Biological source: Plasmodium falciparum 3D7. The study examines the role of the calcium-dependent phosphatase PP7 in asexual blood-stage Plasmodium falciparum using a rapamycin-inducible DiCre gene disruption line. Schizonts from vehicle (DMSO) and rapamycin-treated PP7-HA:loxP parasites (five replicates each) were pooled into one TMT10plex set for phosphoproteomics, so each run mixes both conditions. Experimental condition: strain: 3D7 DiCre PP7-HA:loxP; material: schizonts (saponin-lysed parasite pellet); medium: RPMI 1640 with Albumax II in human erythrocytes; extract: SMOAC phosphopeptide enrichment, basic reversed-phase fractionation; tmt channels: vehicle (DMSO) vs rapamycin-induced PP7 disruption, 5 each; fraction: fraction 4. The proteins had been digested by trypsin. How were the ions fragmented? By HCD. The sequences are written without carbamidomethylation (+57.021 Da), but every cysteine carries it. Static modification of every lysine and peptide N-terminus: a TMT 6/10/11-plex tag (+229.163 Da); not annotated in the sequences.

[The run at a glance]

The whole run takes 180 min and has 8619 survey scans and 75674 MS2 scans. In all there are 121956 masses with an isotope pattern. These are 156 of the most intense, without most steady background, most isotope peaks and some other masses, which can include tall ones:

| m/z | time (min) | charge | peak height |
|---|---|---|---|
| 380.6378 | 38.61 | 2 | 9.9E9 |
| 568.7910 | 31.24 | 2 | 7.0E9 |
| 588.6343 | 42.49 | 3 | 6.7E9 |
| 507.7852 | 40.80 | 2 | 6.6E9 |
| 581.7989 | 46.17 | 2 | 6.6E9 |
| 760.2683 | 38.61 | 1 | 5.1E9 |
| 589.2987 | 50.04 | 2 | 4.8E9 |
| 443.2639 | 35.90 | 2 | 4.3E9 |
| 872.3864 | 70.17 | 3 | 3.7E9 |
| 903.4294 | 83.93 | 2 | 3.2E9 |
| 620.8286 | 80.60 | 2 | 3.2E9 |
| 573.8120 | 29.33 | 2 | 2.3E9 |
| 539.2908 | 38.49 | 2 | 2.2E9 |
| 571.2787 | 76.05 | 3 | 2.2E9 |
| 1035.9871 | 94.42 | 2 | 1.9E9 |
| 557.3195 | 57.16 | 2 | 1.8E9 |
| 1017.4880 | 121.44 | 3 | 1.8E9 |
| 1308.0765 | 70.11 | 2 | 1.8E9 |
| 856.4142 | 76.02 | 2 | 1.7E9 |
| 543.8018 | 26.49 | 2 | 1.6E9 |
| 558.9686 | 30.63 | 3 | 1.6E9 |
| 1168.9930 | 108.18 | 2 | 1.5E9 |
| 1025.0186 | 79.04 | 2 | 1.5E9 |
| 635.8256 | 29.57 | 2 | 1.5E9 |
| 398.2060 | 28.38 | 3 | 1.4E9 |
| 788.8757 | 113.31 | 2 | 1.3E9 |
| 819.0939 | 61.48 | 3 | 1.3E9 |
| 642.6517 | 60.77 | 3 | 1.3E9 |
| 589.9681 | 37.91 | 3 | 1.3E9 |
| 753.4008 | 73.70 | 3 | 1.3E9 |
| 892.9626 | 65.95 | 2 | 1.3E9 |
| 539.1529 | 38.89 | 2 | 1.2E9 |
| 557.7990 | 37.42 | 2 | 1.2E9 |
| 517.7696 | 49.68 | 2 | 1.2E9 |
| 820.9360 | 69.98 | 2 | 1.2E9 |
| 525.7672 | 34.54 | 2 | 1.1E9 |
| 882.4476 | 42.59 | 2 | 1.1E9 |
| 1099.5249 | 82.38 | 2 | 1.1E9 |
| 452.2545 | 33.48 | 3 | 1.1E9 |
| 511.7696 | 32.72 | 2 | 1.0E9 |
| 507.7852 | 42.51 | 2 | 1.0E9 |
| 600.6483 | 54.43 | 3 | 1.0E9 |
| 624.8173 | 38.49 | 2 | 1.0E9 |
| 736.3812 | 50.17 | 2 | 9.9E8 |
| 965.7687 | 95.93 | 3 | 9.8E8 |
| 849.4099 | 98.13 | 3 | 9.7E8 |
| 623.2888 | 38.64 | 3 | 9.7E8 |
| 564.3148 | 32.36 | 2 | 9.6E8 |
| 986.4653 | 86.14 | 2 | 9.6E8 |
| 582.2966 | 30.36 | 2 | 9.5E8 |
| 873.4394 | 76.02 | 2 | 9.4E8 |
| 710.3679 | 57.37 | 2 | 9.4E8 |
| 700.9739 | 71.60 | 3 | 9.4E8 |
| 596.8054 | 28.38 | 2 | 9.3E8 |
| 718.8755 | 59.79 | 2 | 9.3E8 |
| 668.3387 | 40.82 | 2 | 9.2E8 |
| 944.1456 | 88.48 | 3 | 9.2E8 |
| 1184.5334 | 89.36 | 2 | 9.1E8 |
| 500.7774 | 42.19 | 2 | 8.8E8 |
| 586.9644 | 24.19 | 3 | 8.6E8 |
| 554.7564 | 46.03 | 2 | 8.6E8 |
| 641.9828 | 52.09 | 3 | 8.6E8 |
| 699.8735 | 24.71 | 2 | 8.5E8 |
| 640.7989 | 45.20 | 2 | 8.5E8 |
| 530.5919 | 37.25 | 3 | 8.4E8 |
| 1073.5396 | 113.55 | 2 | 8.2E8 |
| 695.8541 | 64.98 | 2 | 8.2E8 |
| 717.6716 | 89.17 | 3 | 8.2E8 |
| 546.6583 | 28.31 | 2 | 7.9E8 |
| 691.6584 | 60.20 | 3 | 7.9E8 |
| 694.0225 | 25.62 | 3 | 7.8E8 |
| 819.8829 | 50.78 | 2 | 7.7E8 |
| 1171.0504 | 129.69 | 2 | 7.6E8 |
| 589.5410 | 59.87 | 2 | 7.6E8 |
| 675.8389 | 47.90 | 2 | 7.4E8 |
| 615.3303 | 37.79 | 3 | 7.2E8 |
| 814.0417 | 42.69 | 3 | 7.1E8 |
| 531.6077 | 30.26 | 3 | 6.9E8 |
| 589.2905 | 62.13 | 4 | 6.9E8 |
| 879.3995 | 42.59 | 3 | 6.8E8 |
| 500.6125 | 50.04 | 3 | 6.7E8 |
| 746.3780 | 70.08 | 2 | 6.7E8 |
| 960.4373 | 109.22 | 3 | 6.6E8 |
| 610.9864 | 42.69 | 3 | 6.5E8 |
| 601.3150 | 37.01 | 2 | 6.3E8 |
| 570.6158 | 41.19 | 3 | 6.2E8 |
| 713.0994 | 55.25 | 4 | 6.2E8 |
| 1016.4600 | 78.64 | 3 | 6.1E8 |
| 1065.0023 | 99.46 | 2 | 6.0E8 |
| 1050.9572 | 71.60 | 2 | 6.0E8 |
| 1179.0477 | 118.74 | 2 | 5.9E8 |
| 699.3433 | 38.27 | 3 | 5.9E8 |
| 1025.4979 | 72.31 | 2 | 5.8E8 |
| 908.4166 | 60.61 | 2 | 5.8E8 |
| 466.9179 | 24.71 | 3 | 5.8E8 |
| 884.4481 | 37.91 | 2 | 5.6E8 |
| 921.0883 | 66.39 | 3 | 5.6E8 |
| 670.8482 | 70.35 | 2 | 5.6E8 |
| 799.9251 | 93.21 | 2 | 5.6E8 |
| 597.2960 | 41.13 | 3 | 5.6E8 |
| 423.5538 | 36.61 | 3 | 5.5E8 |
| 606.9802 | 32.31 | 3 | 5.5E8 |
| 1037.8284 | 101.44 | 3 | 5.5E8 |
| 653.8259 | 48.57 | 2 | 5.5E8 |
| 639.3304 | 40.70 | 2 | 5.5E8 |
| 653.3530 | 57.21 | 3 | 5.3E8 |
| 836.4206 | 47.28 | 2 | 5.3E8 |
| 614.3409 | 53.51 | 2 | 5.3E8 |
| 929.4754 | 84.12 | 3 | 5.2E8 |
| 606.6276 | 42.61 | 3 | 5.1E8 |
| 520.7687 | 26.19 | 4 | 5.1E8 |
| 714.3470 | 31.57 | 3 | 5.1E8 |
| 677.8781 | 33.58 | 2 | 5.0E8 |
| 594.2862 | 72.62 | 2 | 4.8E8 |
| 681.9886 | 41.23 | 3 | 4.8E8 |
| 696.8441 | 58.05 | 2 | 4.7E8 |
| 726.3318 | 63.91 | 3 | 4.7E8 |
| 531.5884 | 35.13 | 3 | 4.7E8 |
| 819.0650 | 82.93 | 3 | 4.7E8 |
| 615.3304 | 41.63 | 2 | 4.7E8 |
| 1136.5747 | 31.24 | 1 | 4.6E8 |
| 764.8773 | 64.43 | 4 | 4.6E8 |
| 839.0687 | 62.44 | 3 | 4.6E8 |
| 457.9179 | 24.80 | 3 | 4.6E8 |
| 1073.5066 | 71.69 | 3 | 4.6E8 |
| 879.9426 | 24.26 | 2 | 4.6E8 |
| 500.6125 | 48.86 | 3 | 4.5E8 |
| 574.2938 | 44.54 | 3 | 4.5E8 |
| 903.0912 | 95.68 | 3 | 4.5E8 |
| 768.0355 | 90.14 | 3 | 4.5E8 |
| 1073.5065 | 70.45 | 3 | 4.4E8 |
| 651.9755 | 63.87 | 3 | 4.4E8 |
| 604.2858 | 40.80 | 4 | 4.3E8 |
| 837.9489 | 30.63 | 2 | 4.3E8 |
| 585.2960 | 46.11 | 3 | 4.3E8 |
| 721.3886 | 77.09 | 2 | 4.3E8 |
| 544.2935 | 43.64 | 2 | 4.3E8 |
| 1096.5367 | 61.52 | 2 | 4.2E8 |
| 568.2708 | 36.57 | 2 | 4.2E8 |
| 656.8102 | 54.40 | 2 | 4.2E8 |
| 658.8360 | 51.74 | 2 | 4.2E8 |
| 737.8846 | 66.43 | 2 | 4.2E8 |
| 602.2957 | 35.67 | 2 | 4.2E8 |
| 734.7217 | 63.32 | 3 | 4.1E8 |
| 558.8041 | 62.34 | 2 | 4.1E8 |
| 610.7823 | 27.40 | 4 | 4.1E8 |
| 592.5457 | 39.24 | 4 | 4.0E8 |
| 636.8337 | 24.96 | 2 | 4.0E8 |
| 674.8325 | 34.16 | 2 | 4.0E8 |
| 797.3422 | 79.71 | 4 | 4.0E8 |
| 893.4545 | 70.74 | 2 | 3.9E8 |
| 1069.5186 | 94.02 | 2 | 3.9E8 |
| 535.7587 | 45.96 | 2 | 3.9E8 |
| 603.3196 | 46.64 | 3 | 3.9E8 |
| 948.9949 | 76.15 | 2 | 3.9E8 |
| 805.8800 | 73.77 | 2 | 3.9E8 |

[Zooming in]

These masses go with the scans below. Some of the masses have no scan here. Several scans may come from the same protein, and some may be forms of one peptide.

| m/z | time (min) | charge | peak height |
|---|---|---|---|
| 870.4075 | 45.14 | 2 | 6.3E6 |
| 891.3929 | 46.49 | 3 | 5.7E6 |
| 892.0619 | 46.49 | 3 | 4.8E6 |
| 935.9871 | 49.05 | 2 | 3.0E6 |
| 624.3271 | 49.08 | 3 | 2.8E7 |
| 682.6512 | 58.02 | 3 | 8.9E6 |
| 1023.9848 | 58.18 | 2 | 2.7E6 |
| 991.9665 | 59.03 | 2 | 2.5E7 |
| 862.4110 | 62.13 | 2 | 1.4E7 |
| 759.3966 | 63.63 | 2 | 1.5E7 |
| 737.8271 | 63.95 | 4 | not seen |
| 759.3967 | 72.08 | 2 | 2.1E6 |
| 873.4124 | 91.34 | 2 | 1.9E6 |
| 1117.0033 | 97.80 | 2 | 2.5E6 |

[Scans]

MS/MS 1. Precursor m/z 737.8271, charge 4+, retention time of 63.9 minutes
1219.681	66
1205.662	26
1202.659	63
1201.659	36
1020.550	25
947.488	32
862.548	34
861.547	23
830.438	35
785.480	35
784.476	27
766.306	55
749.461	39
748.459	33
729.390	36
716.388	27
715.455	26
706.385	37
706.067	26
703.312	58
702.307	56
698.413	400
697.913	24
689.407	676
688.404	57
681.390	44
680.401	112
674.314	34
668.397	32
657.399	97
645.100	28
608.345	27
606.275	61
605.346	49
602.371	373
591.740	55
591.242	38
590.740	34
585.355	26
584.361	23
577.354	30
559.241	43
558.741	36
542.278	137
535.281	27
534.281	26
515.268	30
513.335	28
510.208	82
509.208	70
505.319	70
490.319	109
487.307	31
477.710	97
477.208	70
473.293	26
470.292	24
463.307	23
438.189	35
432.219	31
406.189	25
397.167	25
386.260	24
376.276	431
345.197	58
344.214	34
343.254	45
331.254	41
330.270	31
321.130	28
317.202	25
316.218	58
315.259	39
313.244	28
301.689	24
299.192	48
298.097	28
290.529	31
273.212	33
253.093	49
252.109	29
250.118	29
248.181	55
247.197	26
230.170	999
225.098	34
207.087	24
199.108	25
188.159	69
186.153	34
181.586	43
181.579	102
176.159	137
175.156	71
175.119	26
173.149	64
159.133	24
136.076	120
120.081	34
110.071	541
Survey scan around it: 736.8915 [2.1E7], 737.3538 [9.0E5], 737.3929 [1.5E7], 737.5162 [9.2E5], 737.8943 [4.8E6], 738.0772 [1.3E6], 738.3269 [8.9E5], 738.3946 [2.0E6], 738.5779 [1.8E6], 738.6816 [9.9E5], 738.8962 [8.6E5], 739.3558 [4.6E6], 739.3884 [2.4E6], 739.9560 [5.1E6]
Possible peptides: {"NM[Oxidation]DCHNYIINQHS[Phospho]NS[Phospho]IPEK": "70%", "NM[Oxidation]DCHNY[Phospho]IINQHSNS[Phospho]IPEK": "15%", "NM[Oxidation]DCHNY[Phospho]IINQHS[Phospho]NSIPEK": "10%"}
Protein: Protein kinase, putative (PF3D7_0926100, Q8I2P8)
Identified fragments under the best match: {"376.276": "y1", "505.319": "y2", "602.371": "y3", "301.689": "y3 2+", "715.455": "y4", "344.214": "b1", "606.275": "b3", "766.306": "b4", "509.208": "b6 2+", "590.740": "b7 2+", "487.307": "y2-H2O", "584.361": "y3-H2O", "784.476": "y5-H3PO4", "542.278": "b3-CH4SO", "702.307": "b4-CH4SO", "316.218": "a1", "110.071": "immonium H", "136.076": "immonium Y", "230.170": "intact tag", "591.242": "b7 2+ isotope", "591.740": "b7 2+ 2nd isotope"}

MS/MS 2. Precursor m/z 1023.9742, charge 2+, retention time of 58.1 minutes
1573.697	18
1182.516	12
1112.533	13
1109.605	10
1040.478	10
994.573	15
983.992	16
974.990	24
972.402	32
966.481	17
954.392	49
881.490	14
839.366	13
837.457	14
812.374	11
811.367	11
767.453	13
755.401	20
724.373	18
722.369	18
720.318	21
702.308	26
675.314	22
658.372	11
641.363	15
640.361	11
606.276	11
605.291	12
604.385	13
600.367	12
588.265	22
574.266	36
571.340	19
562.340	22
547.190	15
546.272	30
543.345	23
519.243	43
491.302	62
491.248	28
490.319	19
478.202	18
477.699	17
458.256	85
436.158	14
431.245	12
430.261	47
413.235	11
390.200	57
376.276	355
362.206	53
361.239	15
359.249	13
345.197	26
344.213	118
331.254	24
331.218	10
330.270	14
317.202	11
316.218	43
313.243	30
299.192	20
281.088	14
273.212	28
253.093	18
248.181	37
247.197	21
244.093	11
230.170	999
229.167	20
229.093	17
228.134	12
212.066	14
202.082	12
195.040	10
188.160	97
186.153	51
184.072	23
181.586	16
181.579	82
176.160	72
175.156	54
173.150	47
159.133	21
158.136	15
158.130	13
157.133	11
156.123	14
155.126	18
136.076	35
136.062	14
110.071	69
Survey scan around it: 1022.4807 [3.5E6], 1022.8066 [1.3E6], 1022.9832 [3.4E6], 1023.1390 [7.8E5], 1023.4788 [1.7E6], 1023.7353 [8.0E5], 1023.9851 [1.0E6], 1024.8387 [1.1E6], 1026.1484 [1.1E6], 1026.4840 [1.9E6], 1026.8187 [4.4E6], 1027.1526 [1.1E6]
Possible peptides: {"CES[Phospho]NHDINYIDK with an M+1 precursor": "99%"}
Protein: Protein kinase, putative (PF3D7_0926100, Q8I2P8)
Identified fragments: {"376.276": "y1", "491.302": "y2", "604.385": "y3", "767.453": "y4", "881.490": "y5", "994.573": "y6", "1109.605": "y7", "390.200": "b1", "519.243": "b2", "359.249": "y1-NH3", "588.265": "b3-H3PO4", "702.308": "b4-H3PO4", "839.366": "b5-H3PO4", "954.392": "b6-H3PO4", "477.699": "b6-H3PO4 2+", "362.206": "a1", "491.248": "a2", "110.071": "immonium H", "136.076": "immonium Y", "230.170": "intact tag", "478.202": "b6-H3PO4 2+ isotope"}

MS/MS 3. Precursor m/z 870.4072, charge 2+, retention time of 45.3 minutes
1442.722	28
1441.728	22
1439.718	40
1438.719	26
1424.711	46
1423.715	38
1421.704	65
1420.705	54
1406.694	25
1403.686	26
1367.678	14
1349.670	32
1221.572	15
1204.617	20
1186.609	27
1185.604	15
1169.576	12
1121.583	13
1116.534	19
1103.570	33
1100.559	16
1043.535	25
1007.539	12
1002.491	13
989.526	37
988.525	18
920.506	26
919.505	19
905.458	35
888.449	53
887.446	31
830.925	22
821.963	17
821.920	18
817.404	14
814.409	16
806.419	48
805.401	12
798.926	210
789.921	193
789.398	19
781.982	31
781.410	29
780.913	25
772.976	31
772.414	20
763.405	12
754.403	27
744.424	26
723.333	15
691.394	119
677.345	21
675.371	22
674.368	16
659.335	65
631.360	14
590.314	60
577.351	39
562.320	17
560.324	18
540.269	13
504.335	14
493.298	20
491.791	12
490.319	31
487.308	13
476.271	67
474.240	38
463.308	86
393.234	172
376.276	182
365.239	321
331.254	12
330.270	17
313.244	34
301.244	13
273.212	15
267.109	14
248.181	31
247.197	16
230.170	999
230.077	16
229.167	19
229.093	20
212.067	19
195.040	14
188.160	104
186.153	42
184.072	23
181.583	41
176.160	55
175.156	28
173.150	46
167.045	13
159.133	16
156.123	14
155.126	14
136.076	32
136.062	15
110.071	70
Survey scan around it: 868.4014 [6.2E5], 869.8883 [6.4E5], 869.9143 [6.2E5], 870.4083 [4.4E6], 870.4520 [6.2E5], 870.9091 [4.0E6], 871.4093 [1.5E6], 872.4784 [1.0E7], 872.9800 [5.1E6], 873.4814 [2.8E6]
Possible peptides: {"YM[Oxidation]NS[Phospho]IDNNSK": "99%"}
Protein: Protein kinase, putative (PF3D7_0926100, Q8I2P8)
Identified fragments: {"376.276": "y1", "463.308": "y2", "577.351": "y3", "691.394": "y4", "806.419": "y5", "919.505": "y6", "393.234": "b1", "540.269": "b2", "560.324": "y3-NH3", "674.368": "y4-NH3", "789.398": "y5-NH3", "988.525": "y7-H3PO4", "476.271": "b2-CH4SO", "590.314": "b3-CH4SO", "723.333": "b4-H3PO4", "365.239": "a1", "136.076": "immonium Y", "230.170": "intact tag"}

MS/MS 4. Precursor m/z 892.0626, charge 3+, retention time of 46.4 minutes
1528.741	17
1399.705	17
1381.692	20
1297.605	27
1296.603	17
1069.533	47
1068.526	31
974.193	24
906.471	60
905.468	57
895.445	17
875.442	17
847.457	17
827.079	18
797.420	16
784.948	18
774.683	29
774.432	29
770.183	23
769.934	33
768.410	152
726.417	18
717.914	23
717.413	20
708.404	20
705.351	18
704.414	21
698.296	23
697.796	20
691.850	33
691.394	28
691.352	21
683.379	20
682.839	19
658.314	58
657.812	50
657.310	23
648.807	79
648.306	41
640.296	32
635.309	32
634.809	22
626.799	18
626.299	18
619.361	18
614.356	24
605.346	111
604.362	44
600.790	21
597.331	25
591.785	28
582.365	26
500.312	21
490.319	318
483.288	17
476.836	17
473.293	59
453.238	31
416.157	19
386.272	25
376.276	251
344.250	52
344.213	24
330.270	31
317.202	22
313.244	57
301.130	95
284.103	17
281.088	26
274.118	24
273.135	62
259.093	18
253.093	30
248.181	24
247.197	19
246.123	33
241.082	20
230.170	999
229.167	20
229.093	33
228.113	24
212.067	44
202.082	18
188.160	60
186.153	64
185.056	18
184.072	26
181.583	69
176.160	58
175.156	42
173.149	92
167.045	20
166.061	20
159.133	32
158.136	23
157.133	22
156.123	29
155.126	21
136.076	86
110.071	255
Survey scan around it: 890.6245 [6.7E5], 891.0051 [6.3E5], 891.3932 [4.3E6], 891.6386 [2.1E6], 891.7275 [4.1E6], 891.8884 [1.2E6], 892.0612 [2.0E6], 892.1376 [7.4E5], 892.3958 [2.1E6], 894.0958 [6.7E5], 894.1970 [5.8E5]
Possible peptides: {"RNNS[Phospho]NNSS[Phospho]NNIYHYDNK with an M+2 precursor": "40%", "RNNS[Phospho]NNS[Phospho]SNNIYHYDNK with an M+2 precursor": "30%", "RNNS[Phospho]NNSSNNIY[Phospho]HYDNK with an M+2 precursor": "10%", "RNNSNNS[Phospho]S[Phospho]NNIYHYDNK with an M+2 precursor": "10%"}
Protein: Protein kinase, putative (PF3D7_0926100, Q8I2P8)
Identified fragments under the best match: {"376.276": "y1", "490.319": "y2", "605.346": "y3", "768.410": "y4", "905.468": "y5", "453.238": "y5 2+", "1068.526": "y6", "705.351": "y9 2+", "386.272": "b1", "500.312": "b2", "614.356": "b3", "473.293": "y2-NH3", "483.288": "b2-NH3", "597.331": "b3-NH3", "683.379": "b4-H3PO4", "797.420": "b5-H3PO4", "416.157": "int. HYD", "110.071": "immonium H", "136.076": "immonium Y", "230.170": "intact tag", "906.471": "y5 isotope", "1069.533": "y6 isotope"}

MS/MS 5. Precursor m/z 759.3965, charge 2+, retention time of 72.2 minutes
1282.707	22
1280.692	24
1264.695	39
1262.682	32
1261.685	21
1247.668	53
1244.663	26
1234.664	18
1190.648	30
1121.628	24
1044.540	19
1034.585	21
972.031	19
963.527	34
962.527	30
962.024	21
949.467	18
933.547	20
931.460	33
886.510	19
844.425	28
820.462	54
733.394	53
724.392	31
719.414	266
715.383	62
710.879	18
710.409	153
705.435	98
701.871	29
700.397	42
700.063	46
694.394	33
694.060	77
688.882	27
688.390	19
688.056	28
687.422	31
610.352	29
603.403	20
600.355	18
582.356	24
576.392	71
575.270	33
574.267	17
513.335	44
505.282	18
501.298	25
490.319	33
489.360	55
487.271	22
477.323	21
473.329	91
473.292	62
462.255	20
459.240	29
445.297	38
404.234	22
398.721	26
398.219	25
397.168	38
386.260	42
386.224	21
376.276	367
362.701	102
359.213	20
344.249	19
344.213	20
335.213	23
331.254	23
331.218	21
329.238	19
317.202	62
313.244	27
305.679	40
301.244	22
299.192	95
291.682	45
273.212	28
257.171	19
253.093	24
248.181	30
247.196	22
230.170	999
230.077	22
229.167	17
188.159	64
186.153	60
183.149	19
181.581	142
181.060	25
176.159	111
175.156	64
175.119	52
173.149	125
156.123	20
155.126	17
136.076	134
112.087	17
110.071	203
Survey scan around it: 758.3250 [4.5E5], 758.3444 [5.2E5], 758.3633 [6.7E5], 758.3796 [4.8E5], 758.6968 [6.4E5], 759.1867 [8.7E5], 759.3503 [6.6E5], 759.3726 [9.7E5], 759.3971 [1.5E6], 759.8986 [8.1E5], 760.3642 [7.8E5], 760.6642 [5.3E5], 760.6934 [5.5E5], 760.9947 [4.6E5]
Possible peptides: {"S[Phospho]STLDESLK": "65%", "SST[Phospho]LDESLK": "25%", "SS[Phospho]TLDESLK": "5%"}
Protein: Protein kinase, putative (PF3D7_0926100, Q8I2P8)
Identified fragments under the best match: {"376.276": "y1", "489.360": "y2", "576.392": "y3", "705.435": "y4", "820.462": "y5", "933.547": "y6", "1034.585": "y7", "1121.628": "y8", "397.168": "b1", "687.422": "y4-H2O", "344.213": "y4-H2O 2+", "386.224": "b2-H3PO4", "487.271": "b3-H3PO4", "600.355": "b4-H3PO4", "715.383": "b5-H3PO4", "844.425": "b6-H3PO4", "931.460": "b7-H3PO4", "1044.540": "b8-H3PO4", "710.409": "prec-H3PO4 2+", "230.170": "intact tag"}

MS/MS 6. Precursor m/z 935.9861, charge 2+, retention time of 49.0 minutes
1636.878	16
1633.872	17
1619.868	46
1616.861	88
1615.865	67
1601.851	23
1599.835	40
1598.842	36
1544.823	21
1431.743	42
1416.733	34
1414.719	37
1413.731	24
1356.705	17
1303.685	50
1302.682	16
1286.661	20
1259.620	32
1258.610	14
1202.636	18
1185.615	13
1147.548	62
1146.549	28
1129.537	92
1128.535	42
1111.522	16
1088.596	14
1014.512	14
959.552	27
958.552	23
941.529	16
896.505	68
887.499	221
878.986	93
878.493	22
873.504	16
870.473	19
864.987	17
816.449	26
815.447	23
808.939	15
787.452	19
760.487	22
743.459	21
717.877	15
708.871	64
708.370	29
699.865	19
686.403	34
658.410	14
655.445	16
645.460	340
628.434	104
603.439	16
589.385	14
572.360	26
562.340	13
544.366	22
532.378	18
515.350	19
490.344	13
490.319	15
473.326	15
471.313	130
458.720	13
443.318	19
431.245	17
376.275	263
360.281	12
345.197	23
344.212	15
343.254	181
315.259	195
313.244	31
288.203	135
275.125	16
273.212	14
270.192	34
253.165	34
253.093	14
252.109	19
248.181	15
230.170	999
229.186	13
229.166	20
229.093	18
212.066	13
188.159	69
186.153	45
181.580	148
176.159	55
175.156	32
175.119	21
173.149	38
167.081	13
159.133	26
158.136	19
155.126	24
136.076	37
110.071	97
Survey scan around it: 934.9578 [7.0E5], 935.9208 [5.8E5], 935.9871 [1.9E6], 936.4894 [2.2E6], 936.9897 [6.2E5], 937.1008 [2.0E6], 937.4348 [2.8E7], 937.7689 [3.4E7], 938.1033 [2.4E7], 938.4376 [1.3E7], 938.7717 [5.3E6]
Possible peptides: {"IQTNES[Phospho]EDIRK": "99%"}
Protein: Protein kinase, putative (PF3D7_0926100, Q8I2P8)
Identified fragments: {"376.275": "y1", "532.378": "y2", "645.460": "y3", "760.487": "y4", "343.254": "b1", "471.313": "b2", "572.360": "b3", "686.403": "b4", "815.447": "b5", "515.350": "y2-NH3", "628.434": "y3-NH3", "743.459": "y4-NH3", "958.552": "y6-H3PO4", "1302.682": "y9-H3PO4", "1128.535": "b8-H3PO4", "315.259": "a1", "443.318": "a2", "544.366": "a3", "658.410": "a4", "787.452": "a5", "230.170": "intact tag", "959.552": "y6-H3PO4 isotope"}

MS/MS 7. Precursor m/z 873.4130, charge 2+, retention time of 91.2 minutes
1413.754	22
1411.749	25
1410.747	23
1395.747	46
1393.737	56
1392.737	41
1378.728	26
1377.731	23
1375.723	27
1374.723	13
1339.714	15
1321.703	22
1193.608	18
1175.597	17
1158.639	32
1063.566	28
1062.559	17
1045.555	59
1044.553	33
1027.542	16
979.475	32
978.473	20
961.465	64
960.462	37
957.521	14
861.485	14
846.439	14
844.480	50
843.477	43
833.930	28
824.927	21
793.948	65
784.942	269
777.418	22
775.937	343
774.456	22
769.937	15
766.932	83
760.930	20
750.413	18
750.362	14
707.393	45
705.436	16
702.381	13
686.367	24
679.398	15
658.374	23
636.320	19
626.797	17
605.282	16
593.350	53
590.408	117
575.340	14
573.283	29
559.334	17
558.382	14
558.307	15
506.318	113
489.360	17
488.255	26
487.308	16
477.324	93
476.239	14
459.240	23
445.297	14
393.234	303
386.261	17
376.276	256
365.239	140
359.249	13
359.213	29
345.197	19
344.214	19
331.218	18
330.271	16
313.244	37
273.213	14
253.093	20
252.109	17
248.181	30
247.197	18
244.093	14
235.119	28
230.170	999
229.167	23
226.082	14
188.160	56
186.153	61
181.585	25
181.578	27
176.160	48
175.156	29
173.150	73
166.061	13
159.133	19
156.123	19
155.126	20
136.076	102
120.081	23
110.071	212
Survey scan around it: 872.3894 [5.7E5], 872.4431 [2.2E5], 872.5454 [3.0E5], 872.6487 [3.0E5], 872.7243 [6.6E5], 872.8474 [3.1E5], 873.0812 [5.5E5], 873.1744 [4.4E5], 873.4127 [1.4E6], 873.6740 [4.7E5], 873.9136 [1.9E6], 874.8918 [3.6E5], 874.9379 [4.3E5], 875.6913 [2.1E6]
Possible peptides: {"YISNS[Phospho]S[Phospho]DLTK": "95%"}
Protein: Protein kinase, putative (PF3D7_0926100, Q8I2P8)
Identified fragments: {"376.276": "y1", "477.324": "y2", "590.408": "y3", "705.436": "y4", "393.234": "b1", "506.318": "b2", "593.350": "b3", "707.393": "b4", "359.249": "y1-NH3", "774.456": "y5-H3PO4", "575.340": "b3-H2O", "365.239": "a1", "679.398": "a4", "136.076": "immonium Y", "230.170": "intact tag"}

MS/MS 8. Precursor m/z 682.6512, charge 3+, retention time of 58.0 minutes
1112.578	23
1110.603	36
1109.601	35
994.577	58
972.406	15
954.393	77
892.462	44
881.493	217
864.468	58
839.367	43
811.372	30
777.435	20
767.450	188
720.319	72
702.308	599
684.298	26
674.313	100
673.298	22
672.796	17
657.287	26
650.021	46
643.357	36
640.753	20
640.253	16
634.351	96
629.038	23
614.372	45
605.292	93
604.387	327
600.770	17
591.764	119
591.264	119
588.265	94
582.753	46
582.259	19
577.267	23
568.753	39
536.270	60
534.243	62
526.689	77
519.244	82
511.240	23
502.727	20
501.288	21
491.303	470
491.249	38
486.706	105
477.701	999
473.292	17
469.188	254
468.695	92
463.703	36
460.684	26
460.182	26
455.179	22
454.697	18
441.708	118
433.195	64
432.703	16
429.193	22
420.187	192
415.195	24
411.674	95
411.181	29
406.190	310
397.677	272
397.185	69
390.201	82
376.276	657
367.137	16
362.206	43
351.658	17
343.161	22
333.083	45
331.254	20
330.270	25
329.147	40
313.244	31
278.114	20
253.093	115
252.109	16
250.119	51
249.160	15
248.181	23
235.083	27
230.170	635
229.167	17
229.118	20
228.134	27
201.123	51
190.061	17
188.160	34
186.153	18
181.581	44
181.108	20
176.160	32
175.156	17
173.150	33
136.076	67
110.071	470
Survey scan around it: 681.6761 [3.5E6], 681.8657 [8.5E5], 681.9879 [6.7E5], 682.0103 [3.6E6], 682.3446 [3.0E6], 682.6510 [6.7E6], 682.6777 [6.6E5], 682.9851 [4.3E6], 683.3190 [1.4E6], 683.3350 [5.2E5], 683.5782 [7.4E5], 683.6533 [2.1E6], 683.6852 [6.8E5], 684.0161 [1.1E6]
Possible peptides: {"CES[Phospho]NHDINYIDK": "99%"}
Protein: Protein kinase, putative (PF3D7_0926100, Q8I2P8)
Identified fragments: {"376.276": "y1", "491.303": "y2", "604.387": "y3", "767.450": "y4", "881.493": "y5", "994.577": "y6", "1109.601": "y7", "390.201": "b1", "519.244": "b2", "526.689": "b6 2+", "640.253": "b8 2+", "473.292": "y2-H2O", "864.468": "y5-NH3", "588.265": "b3-H3PO4", "702.308": "b4-H3PO4", "839.367": "b5-H3PO4", "420.187": "b5-H3PO4 2+", "954.393": "b6-H3PO4", "477.701": "b6-H3PO4 2+", "534.243": "b7-H3PO4 2+", "591.264": "b8-H3PO4 2+", "672.796": "b9-H3PO4 2+", "362.206": "a1", "491.249": "a2", "201.123": "int. DI-CO", "228.134": "int. IN", "229.118": "int. DI", "250.119": "int. NY-CO", "252.109": "int. NH", "253.093": "int. HD", "278.114": "int. NY", "343.161": "int. DIN", "367.137": "int. NHD", "110.071": "immonium H", "136.076": "immonium Y", "230.170": "intact tag", "591.764": "b8-H3PO4 2+ isotope", "640.753": "b8 2+ isotope", "673.298": "b9-H3PO4 2+ isotope", "1110.603": "y7 isotope"}

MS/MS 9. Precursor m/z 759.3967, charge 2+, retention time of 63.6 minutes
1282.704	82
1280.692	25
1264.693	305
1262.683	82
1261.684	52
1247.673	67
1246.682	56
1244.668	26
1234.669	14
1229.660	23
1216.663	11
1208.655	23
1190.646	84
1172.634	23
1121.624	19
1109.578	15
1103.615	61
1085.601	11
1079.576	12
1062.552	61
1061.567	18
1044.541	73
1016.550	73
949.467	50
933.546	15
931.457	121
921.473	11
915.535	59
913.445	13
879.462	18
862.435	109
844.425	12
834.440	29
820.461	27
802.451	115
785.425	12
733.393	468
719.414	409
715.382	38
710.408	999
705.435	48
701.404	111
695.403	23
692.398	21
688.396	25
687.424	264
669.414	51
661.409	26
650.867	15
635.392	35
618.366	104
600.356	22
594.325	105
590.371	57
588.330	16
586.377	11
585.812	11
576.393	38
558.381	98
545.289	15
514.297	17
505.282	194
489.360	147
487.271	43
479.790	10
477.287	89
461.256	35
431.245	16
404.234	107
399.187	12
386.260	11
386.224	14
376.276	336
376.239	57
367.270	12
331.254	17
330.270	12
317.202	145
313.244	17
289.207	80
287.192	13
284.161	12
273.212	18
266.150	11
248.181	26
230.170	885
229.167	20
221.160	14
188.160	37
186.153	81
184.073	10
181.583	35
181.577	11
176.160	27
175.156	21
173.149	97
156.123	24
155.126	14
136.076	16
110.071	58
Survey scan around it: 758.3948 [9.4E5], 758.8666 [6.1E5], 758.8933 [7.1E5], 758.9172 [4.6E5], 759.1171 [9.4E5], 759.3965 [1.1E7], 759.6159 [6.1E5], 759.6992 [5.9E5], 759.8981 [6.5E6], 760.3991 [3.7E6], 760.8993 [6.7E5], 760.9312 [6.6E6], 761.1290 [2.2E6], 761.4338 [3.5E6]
Possible peptides: {"SSTLDES[Phospho]LK": "99%"}
Protein: Protein kinase, putative (PF3D7_0926100, Q8I2P8)
Identified fragments: {"376.276": "y1", "489.360": "y2", "317.202": "b1", "404.234": "b2", "505.282": "b3", "618.366": "b4", "733.393": "b5", "862.435": "b6", "558.381": "y3-H3PO4", "687.424": "y4-H3PO4", "802.451": "y5-H3PO4", "915.535": "y6-H3PO4", "1103.615": "y8-H3PO4", "386.224": "b2-H2O", "487.271": "b3-H2O", "600.356": "b4-H2O", "715.382": "b5-H2O", "844.425": "b6-H2O", "931.457": "b7-H3PO4", "1044.541": "b8-H3PO4", "289.207": "a1", "376.239": "a2", "477.287": "a3", "590.371": "a4", "834.440": "a6", "710.408": "prec-H3PO4 2+", "230.170": "intact tag"}

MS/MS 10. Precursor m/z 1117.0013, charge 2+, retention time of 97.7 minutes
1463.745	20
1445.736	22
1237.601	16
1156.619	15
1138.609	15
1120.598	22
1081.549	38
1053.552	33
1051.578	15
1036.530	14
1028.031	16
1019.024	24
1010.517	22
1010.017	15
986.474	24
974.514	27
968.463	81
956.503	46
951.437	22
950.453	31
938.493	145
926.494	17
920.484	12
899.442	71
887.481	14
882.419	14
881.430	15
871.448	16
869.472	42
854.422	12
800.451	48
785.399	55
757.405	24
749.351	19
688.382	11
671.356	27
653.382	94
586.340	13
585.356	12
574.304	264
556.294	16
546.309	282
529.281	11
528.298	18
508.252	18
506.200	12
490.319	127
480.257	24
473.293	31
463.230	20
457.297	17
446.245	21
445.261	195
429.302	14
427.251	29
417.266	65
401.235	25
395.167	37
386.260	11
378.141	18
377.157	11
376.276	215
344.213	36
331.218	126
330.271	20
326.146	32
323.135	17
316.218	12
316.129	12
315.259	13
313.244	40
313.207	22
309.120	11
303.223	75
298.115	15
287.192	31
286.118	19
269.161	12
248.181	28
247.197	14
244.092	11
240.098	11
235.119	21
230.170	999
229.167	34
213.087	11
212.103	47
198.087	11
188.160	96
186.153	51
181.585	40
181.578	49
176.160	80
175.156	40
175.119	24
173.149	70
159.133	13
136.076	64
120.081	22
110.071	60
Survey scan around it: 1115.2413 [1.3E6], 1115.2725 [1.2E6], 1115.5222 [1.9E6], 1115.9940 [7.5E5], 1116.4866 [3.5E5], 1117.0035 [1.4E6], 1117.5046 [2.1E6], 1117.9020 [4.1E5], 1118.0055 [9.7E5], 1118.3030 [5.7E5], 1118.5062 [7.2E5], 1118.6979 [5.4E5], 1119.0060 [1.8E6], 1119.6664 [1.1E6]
Possible peptides: {"TNEPNNS[Phospho]IS[Phospho]SFYNK": "60%", "TNEPNNS[Phospho]ISS[Phospho]FYNK": "35%"}
Protein: Protein kinase, putative (PF3D7_0926100, Q8I2P8)
Identified fragments under the best match: {"376.276": "y1", "490.319": "y2", "653.382": "y3", "800.451": "y4", "887.481": "y5", "331.218": "b1", "445.261": "b2", "574.304": "b3", "671.356": "b4", "785.399": "b5", "899.442": "b6", "473.293": "y2-NH3", "869.472": "y5-H2O", "956.503": "y6-H3PO4", "427.251": "b2-H2O", "556.294": "b3-H2O", "881.430": "b6-H2O", "882.419": "b6-NH3", "968.463": "b7-H3PO4", "1081.549": "b8-H3PO4", "303.223": "a1", "417.266": "a2", "546.309": "a3", "757.405": "a5", "871.448": "a6", "212.103": "int. PN", "244.092": "int. NE", "326.146": "int. PNN", "120.081": "immonium F", "136.076": "immonium Y", "230.170": "intact tag"}

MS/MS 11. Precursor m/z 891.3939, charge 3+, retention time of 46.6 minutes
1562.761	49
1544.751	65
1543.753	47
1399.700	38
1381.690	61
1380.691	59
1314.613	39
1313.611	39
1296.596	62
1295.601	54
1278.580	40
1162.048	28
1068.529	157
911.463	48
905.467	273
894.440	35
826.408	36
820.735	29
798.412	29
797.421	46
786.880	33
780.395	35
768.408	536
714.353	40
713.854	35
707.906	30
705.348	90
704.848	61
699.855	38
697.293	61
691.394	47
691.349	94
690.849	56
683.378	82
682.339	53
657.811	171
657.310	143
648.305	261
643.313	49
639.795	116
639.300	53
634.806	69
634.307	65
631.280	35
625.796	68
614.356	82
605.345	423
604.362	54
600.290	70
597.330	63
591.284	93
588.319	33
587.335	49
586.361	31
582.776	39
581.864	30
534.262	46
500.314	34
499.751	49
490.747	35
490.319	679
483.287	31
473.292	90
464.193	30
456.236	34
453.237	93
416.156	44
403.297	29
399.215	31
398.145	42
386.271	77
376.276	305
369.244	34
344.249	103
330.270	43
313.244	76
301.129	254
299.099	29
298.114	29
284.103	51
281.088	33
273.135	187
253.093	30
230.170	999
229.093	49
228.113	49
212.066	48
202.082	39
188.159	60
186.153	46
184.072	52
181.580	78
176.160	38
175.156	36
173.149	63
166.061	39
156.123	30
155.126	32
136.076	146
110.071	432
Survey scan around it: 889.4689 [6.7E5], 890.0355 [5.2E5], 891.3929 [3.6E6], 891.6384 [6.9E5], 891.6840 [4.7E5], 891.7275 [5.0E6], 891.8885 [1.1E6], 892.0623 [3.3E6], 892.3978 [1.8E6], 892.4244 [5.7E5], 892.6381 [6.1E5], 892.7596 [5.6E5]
Possible peptides: {"RNNS[Phospho]NNSSNNIY[Phospho]HYDNK": "80%", "RNNS[Phospho]NNSS[Phospho]NNIYHYDNK": "15%"}
Protein: Protein kinase, putative (PF3D7_0926100, Q8I2P8)
Identified fragments under the best match: {"376.276": "y1", "490.319": "y2", "605.345": "y3", "768.408": "y4", "905.467": "y5", "453.237": "y5 2+", "386.271": "b1", "500.314": "b2", "614.356": "b3", "473.292": "y2-NH3", "587.335": "y3-H2O", "588.319": "y3-NH3", "483.287": "b2-NH3", "597.330": "b3-NH3", "683.378": "b4-H3PO4", "797.421": "b5-H3PO4", "399.215": "b5-H3PO4 2+", "911.463": "b6-H3PO4", "456.236": "b6-H3PO4 2+", "499.751": "b7-H3PO4 2+", "600.290": "b9-H3PO4 2+", "1313.611": "b10-H3PO4", "657.310": "b10-H3PO4 2+", "697.293": "b10-H2O 2+", "713.854": "b11-H3PO4 2+", "586.361": "a3", "184.072": "int. NS-H2O", "202.082": "int. NS", "229.093": "int. NN", "273.135": "int. HY-CO", "301.129": "int. HY", "416.156": "int. HYD", "110.071": "immonium H", "136.076": "immonium Y", "230.170": "intact tag", "657.811": "b10-H3PO4 2+ isotope", "714.353": "b11-H3PO4 2+ isotope", "1314.613": "b10-H3PO4 isotope"}

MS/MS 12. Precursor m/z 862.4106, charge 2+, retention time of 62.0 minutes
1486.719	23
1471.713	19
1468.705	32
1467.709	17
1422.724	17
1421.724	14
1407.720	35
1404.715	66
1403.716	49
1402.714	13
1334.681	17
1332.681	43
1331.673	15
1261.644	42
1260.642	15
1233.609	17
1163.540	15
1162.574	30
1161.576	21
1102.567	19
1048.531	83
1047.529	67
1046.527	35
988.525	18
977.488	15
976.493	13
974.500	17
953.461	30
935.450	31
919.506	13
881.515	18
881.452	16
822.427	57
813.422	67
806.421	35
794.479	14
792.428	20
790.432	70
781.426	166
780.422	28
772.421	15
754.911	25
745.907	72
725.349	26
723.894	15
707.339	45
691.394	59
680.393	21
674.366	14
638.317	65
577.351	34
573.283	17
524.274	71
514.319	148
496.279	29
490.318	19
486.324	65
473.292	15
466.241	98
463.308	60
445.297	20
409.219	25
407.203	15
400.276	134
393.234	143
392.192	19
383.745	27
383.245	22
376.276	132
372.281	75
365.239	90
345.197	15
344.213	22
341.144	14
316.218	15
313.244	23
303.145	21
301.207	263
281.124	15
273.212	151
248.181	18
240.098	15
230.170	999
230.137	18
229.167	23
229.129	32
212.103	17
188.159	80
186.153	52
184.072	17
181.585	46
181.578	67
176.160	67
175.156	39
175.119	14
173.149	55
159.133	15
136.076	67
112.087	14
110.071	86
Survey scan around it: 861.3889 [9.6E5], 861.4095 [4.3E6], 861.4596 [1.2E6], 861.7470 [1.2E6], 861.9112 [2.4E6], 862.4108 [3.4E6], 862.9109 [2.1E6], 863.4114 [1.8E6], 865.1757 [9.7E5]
Relative to scan 3, this peptide measures about 15.99 Da lighter. The peaks in common include scan 3's b1, y1, y2, y3, y4, y5 and y6. Shifted by that mass: that scan's b2 to 524.274.
Possible peptides: {"YMNS[Phospho]IDNNSK": "99%"}
Protein: Protein kinase, putative (PF3D7_0926100, Q8I2P8)
Identified fragments: {"376.276": "y1", "463.308": "y2", "577.351": "y3", "691.394": "y4", "806.421": "y5", "919.506": "y6", "393.234": "b1", "524.274": "b2", "638.317": "b3", "445.297": "y2-H2O", "674.366": "y4-NH3", "988.525": "y7-H3PO4", "1102.567": "y8-H3PO4", "1233.609": "y9-H3PO4", "707.339": "b4-H3PO4", "935.450": "b6-H3PO4", "1163.540": "b8-H3PO4", "365.239": "a1", "496.279": "a2", "813.422": "prec-H3PO4 2+", "136.076": "immonium Y", "230.170": "intact tag"}

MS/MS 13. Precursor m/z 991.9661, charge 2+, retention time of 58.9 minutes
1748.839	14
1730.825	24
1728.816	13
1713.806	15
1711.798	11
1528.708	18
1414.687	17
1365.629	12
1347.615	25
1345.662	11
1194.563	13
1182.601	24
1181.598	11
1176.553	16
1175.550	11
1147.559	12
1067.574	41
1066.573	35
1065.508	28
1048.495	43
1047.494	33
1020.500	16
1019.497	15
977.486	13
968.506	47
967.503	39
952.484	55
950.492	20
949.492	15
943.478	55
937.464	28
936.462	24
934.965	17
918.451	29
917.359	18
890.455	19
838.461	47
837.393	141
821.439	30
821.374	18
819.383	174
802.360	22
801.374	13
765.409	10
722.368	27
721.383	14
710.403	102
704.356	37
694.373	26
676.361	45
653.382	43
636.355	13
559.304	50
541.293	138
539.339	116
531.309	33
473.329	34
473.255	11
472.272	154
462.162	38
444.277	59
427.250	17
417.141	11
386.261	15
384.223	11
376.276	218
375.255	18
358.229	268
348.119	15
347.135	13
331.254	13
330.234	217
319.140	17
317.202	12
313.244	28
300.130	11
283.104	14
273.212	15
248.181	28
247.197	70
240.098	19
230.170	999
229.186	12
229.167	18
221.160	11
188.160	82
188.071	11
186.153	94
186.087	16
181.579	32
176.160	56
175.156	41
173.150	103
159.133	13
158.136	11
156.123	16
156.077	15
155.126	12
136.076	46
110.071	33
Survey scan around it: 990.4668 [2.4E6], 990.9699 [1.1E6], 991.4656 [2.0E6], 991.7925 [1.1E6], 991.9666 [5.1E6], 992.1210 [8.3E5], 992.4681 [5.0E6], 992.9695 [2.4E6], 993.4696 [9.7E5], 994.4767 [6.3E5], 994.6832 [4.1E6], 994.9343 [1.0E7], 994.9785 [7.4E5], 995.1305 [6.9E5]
Possible peptides: {"QNS[Phospho]YDVEQGNYK": "99%"}
Protein: Protein kinase, putative (PF3D7_0926100, Q8I2P8)
Identified fragments: {"376.276": "y1", "539.339": "y2", "653.382": "y3", "710.403": "y4", "838.461": "y5", "967.503": "y6", "1066.573": "y7", "1181.598": "y8", "358.229": "b1", "472.272": "b2", "917.359": "b5", "636.355": "y3-NH3", "821.439": "y5-NH3", "949.492": "y6-H2O", "541.293": "b3-H3PO4", "704.356": "b4-H3PO4", "819.383": "b5-H3PO4", "918.451": "b6-H3PO4", "1047.494": "b7-H3PO4", "1175.550": "b8-H3PO4", "330.234": "a1", "444.277": "a2", "300.130": "int. QGN", "136.076": "immonium Y", "230.170": "intact tag", "968.506": "y6 isotope", "1048.495": "b7-H3PO4 isotope", "1067.574": "y7 isotope"}

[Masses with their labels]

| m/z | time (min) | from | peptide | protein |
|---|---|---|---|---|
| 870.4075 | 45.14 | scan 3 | YM[Oxidation]NS[Phospho]IDNNSK | Protein kinase, putative (Q8I2P8) |
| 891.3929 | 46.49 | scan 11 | RNNS[Phospho]NNSSNNIY[Phospho]HYDNK (site uncertain) | Protein kinase, putative (Q8I2P8) |
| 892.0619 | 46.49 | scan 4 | RNNS[Phospho]NNSS[Phospho]NNIYHYDNK with an M+2 precursor (site uncertain) | Protein kinase, putative (Q8I2P8) |
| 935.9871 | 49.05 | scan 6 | IQTNES[Phospho]EDIRK | Protein kinase, putative (Q8I2P8) |
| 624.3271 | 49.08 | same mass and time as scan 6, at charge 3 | IQTNES[Phospho]EDIRK | Protein kinase, putative (Q8I2P8) |
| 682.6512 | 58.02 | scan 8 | CES[Phospho]NHDINYIDK | Protein kinase, putative (Q8I2P8) |
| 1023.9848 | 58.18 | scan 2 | CES[Phospho]NHDINYIDK with an M+1 precursor | Protein kinase, putative (Q8I2P8) |
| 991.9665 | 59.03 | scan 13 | QNS[Phospho]YDVEQGNYK | Protein kinase, putative (Q8I2P8) |
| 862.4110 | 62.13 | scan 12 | YMNS[Phospho]IDNNSK | Protein kinase, putative (Q8I2P8) |
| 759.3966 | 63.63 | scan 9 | SSTLDES[Phospho]LK | Protein kinase, putative (Q8I2P8) |
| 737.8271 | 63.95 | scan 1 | NM[Oxidation]DCHNYIINQHS[Phospho]NS[Phospho]IPEK (site uncertain) | Protein kinase, putative (Q8I2P8) |
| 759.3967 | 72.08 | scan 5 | S[Phospho]STLDESLK (site uncertain) | Protein kinase, putative (Q8I2P8) |
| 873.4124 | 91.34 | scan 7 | YISNS[Phospho]S[Phospho]DLTK | Protein kinase, putative (Q8I2P8) |
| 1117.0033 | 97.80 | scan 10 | TNEPNNS[Phospho]IS[Phospho]SFYNK (site uncertain) | Protein kinase, putative (Q8I2P8) |

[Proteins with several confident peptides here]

- Scans 1, 2, 3, 4, 5, 6, 7, 8, 9, 10, 11, 12 and 13: 9 peptides of Protein kinase, putative (PF3D7_0926100, Q8I2P8). These scans cover residues 622-630, 806-816, 840-853, 971-987, 2432-2443, 2559-2568, 2658-2676 and 2725-2746 of its 3178 residues.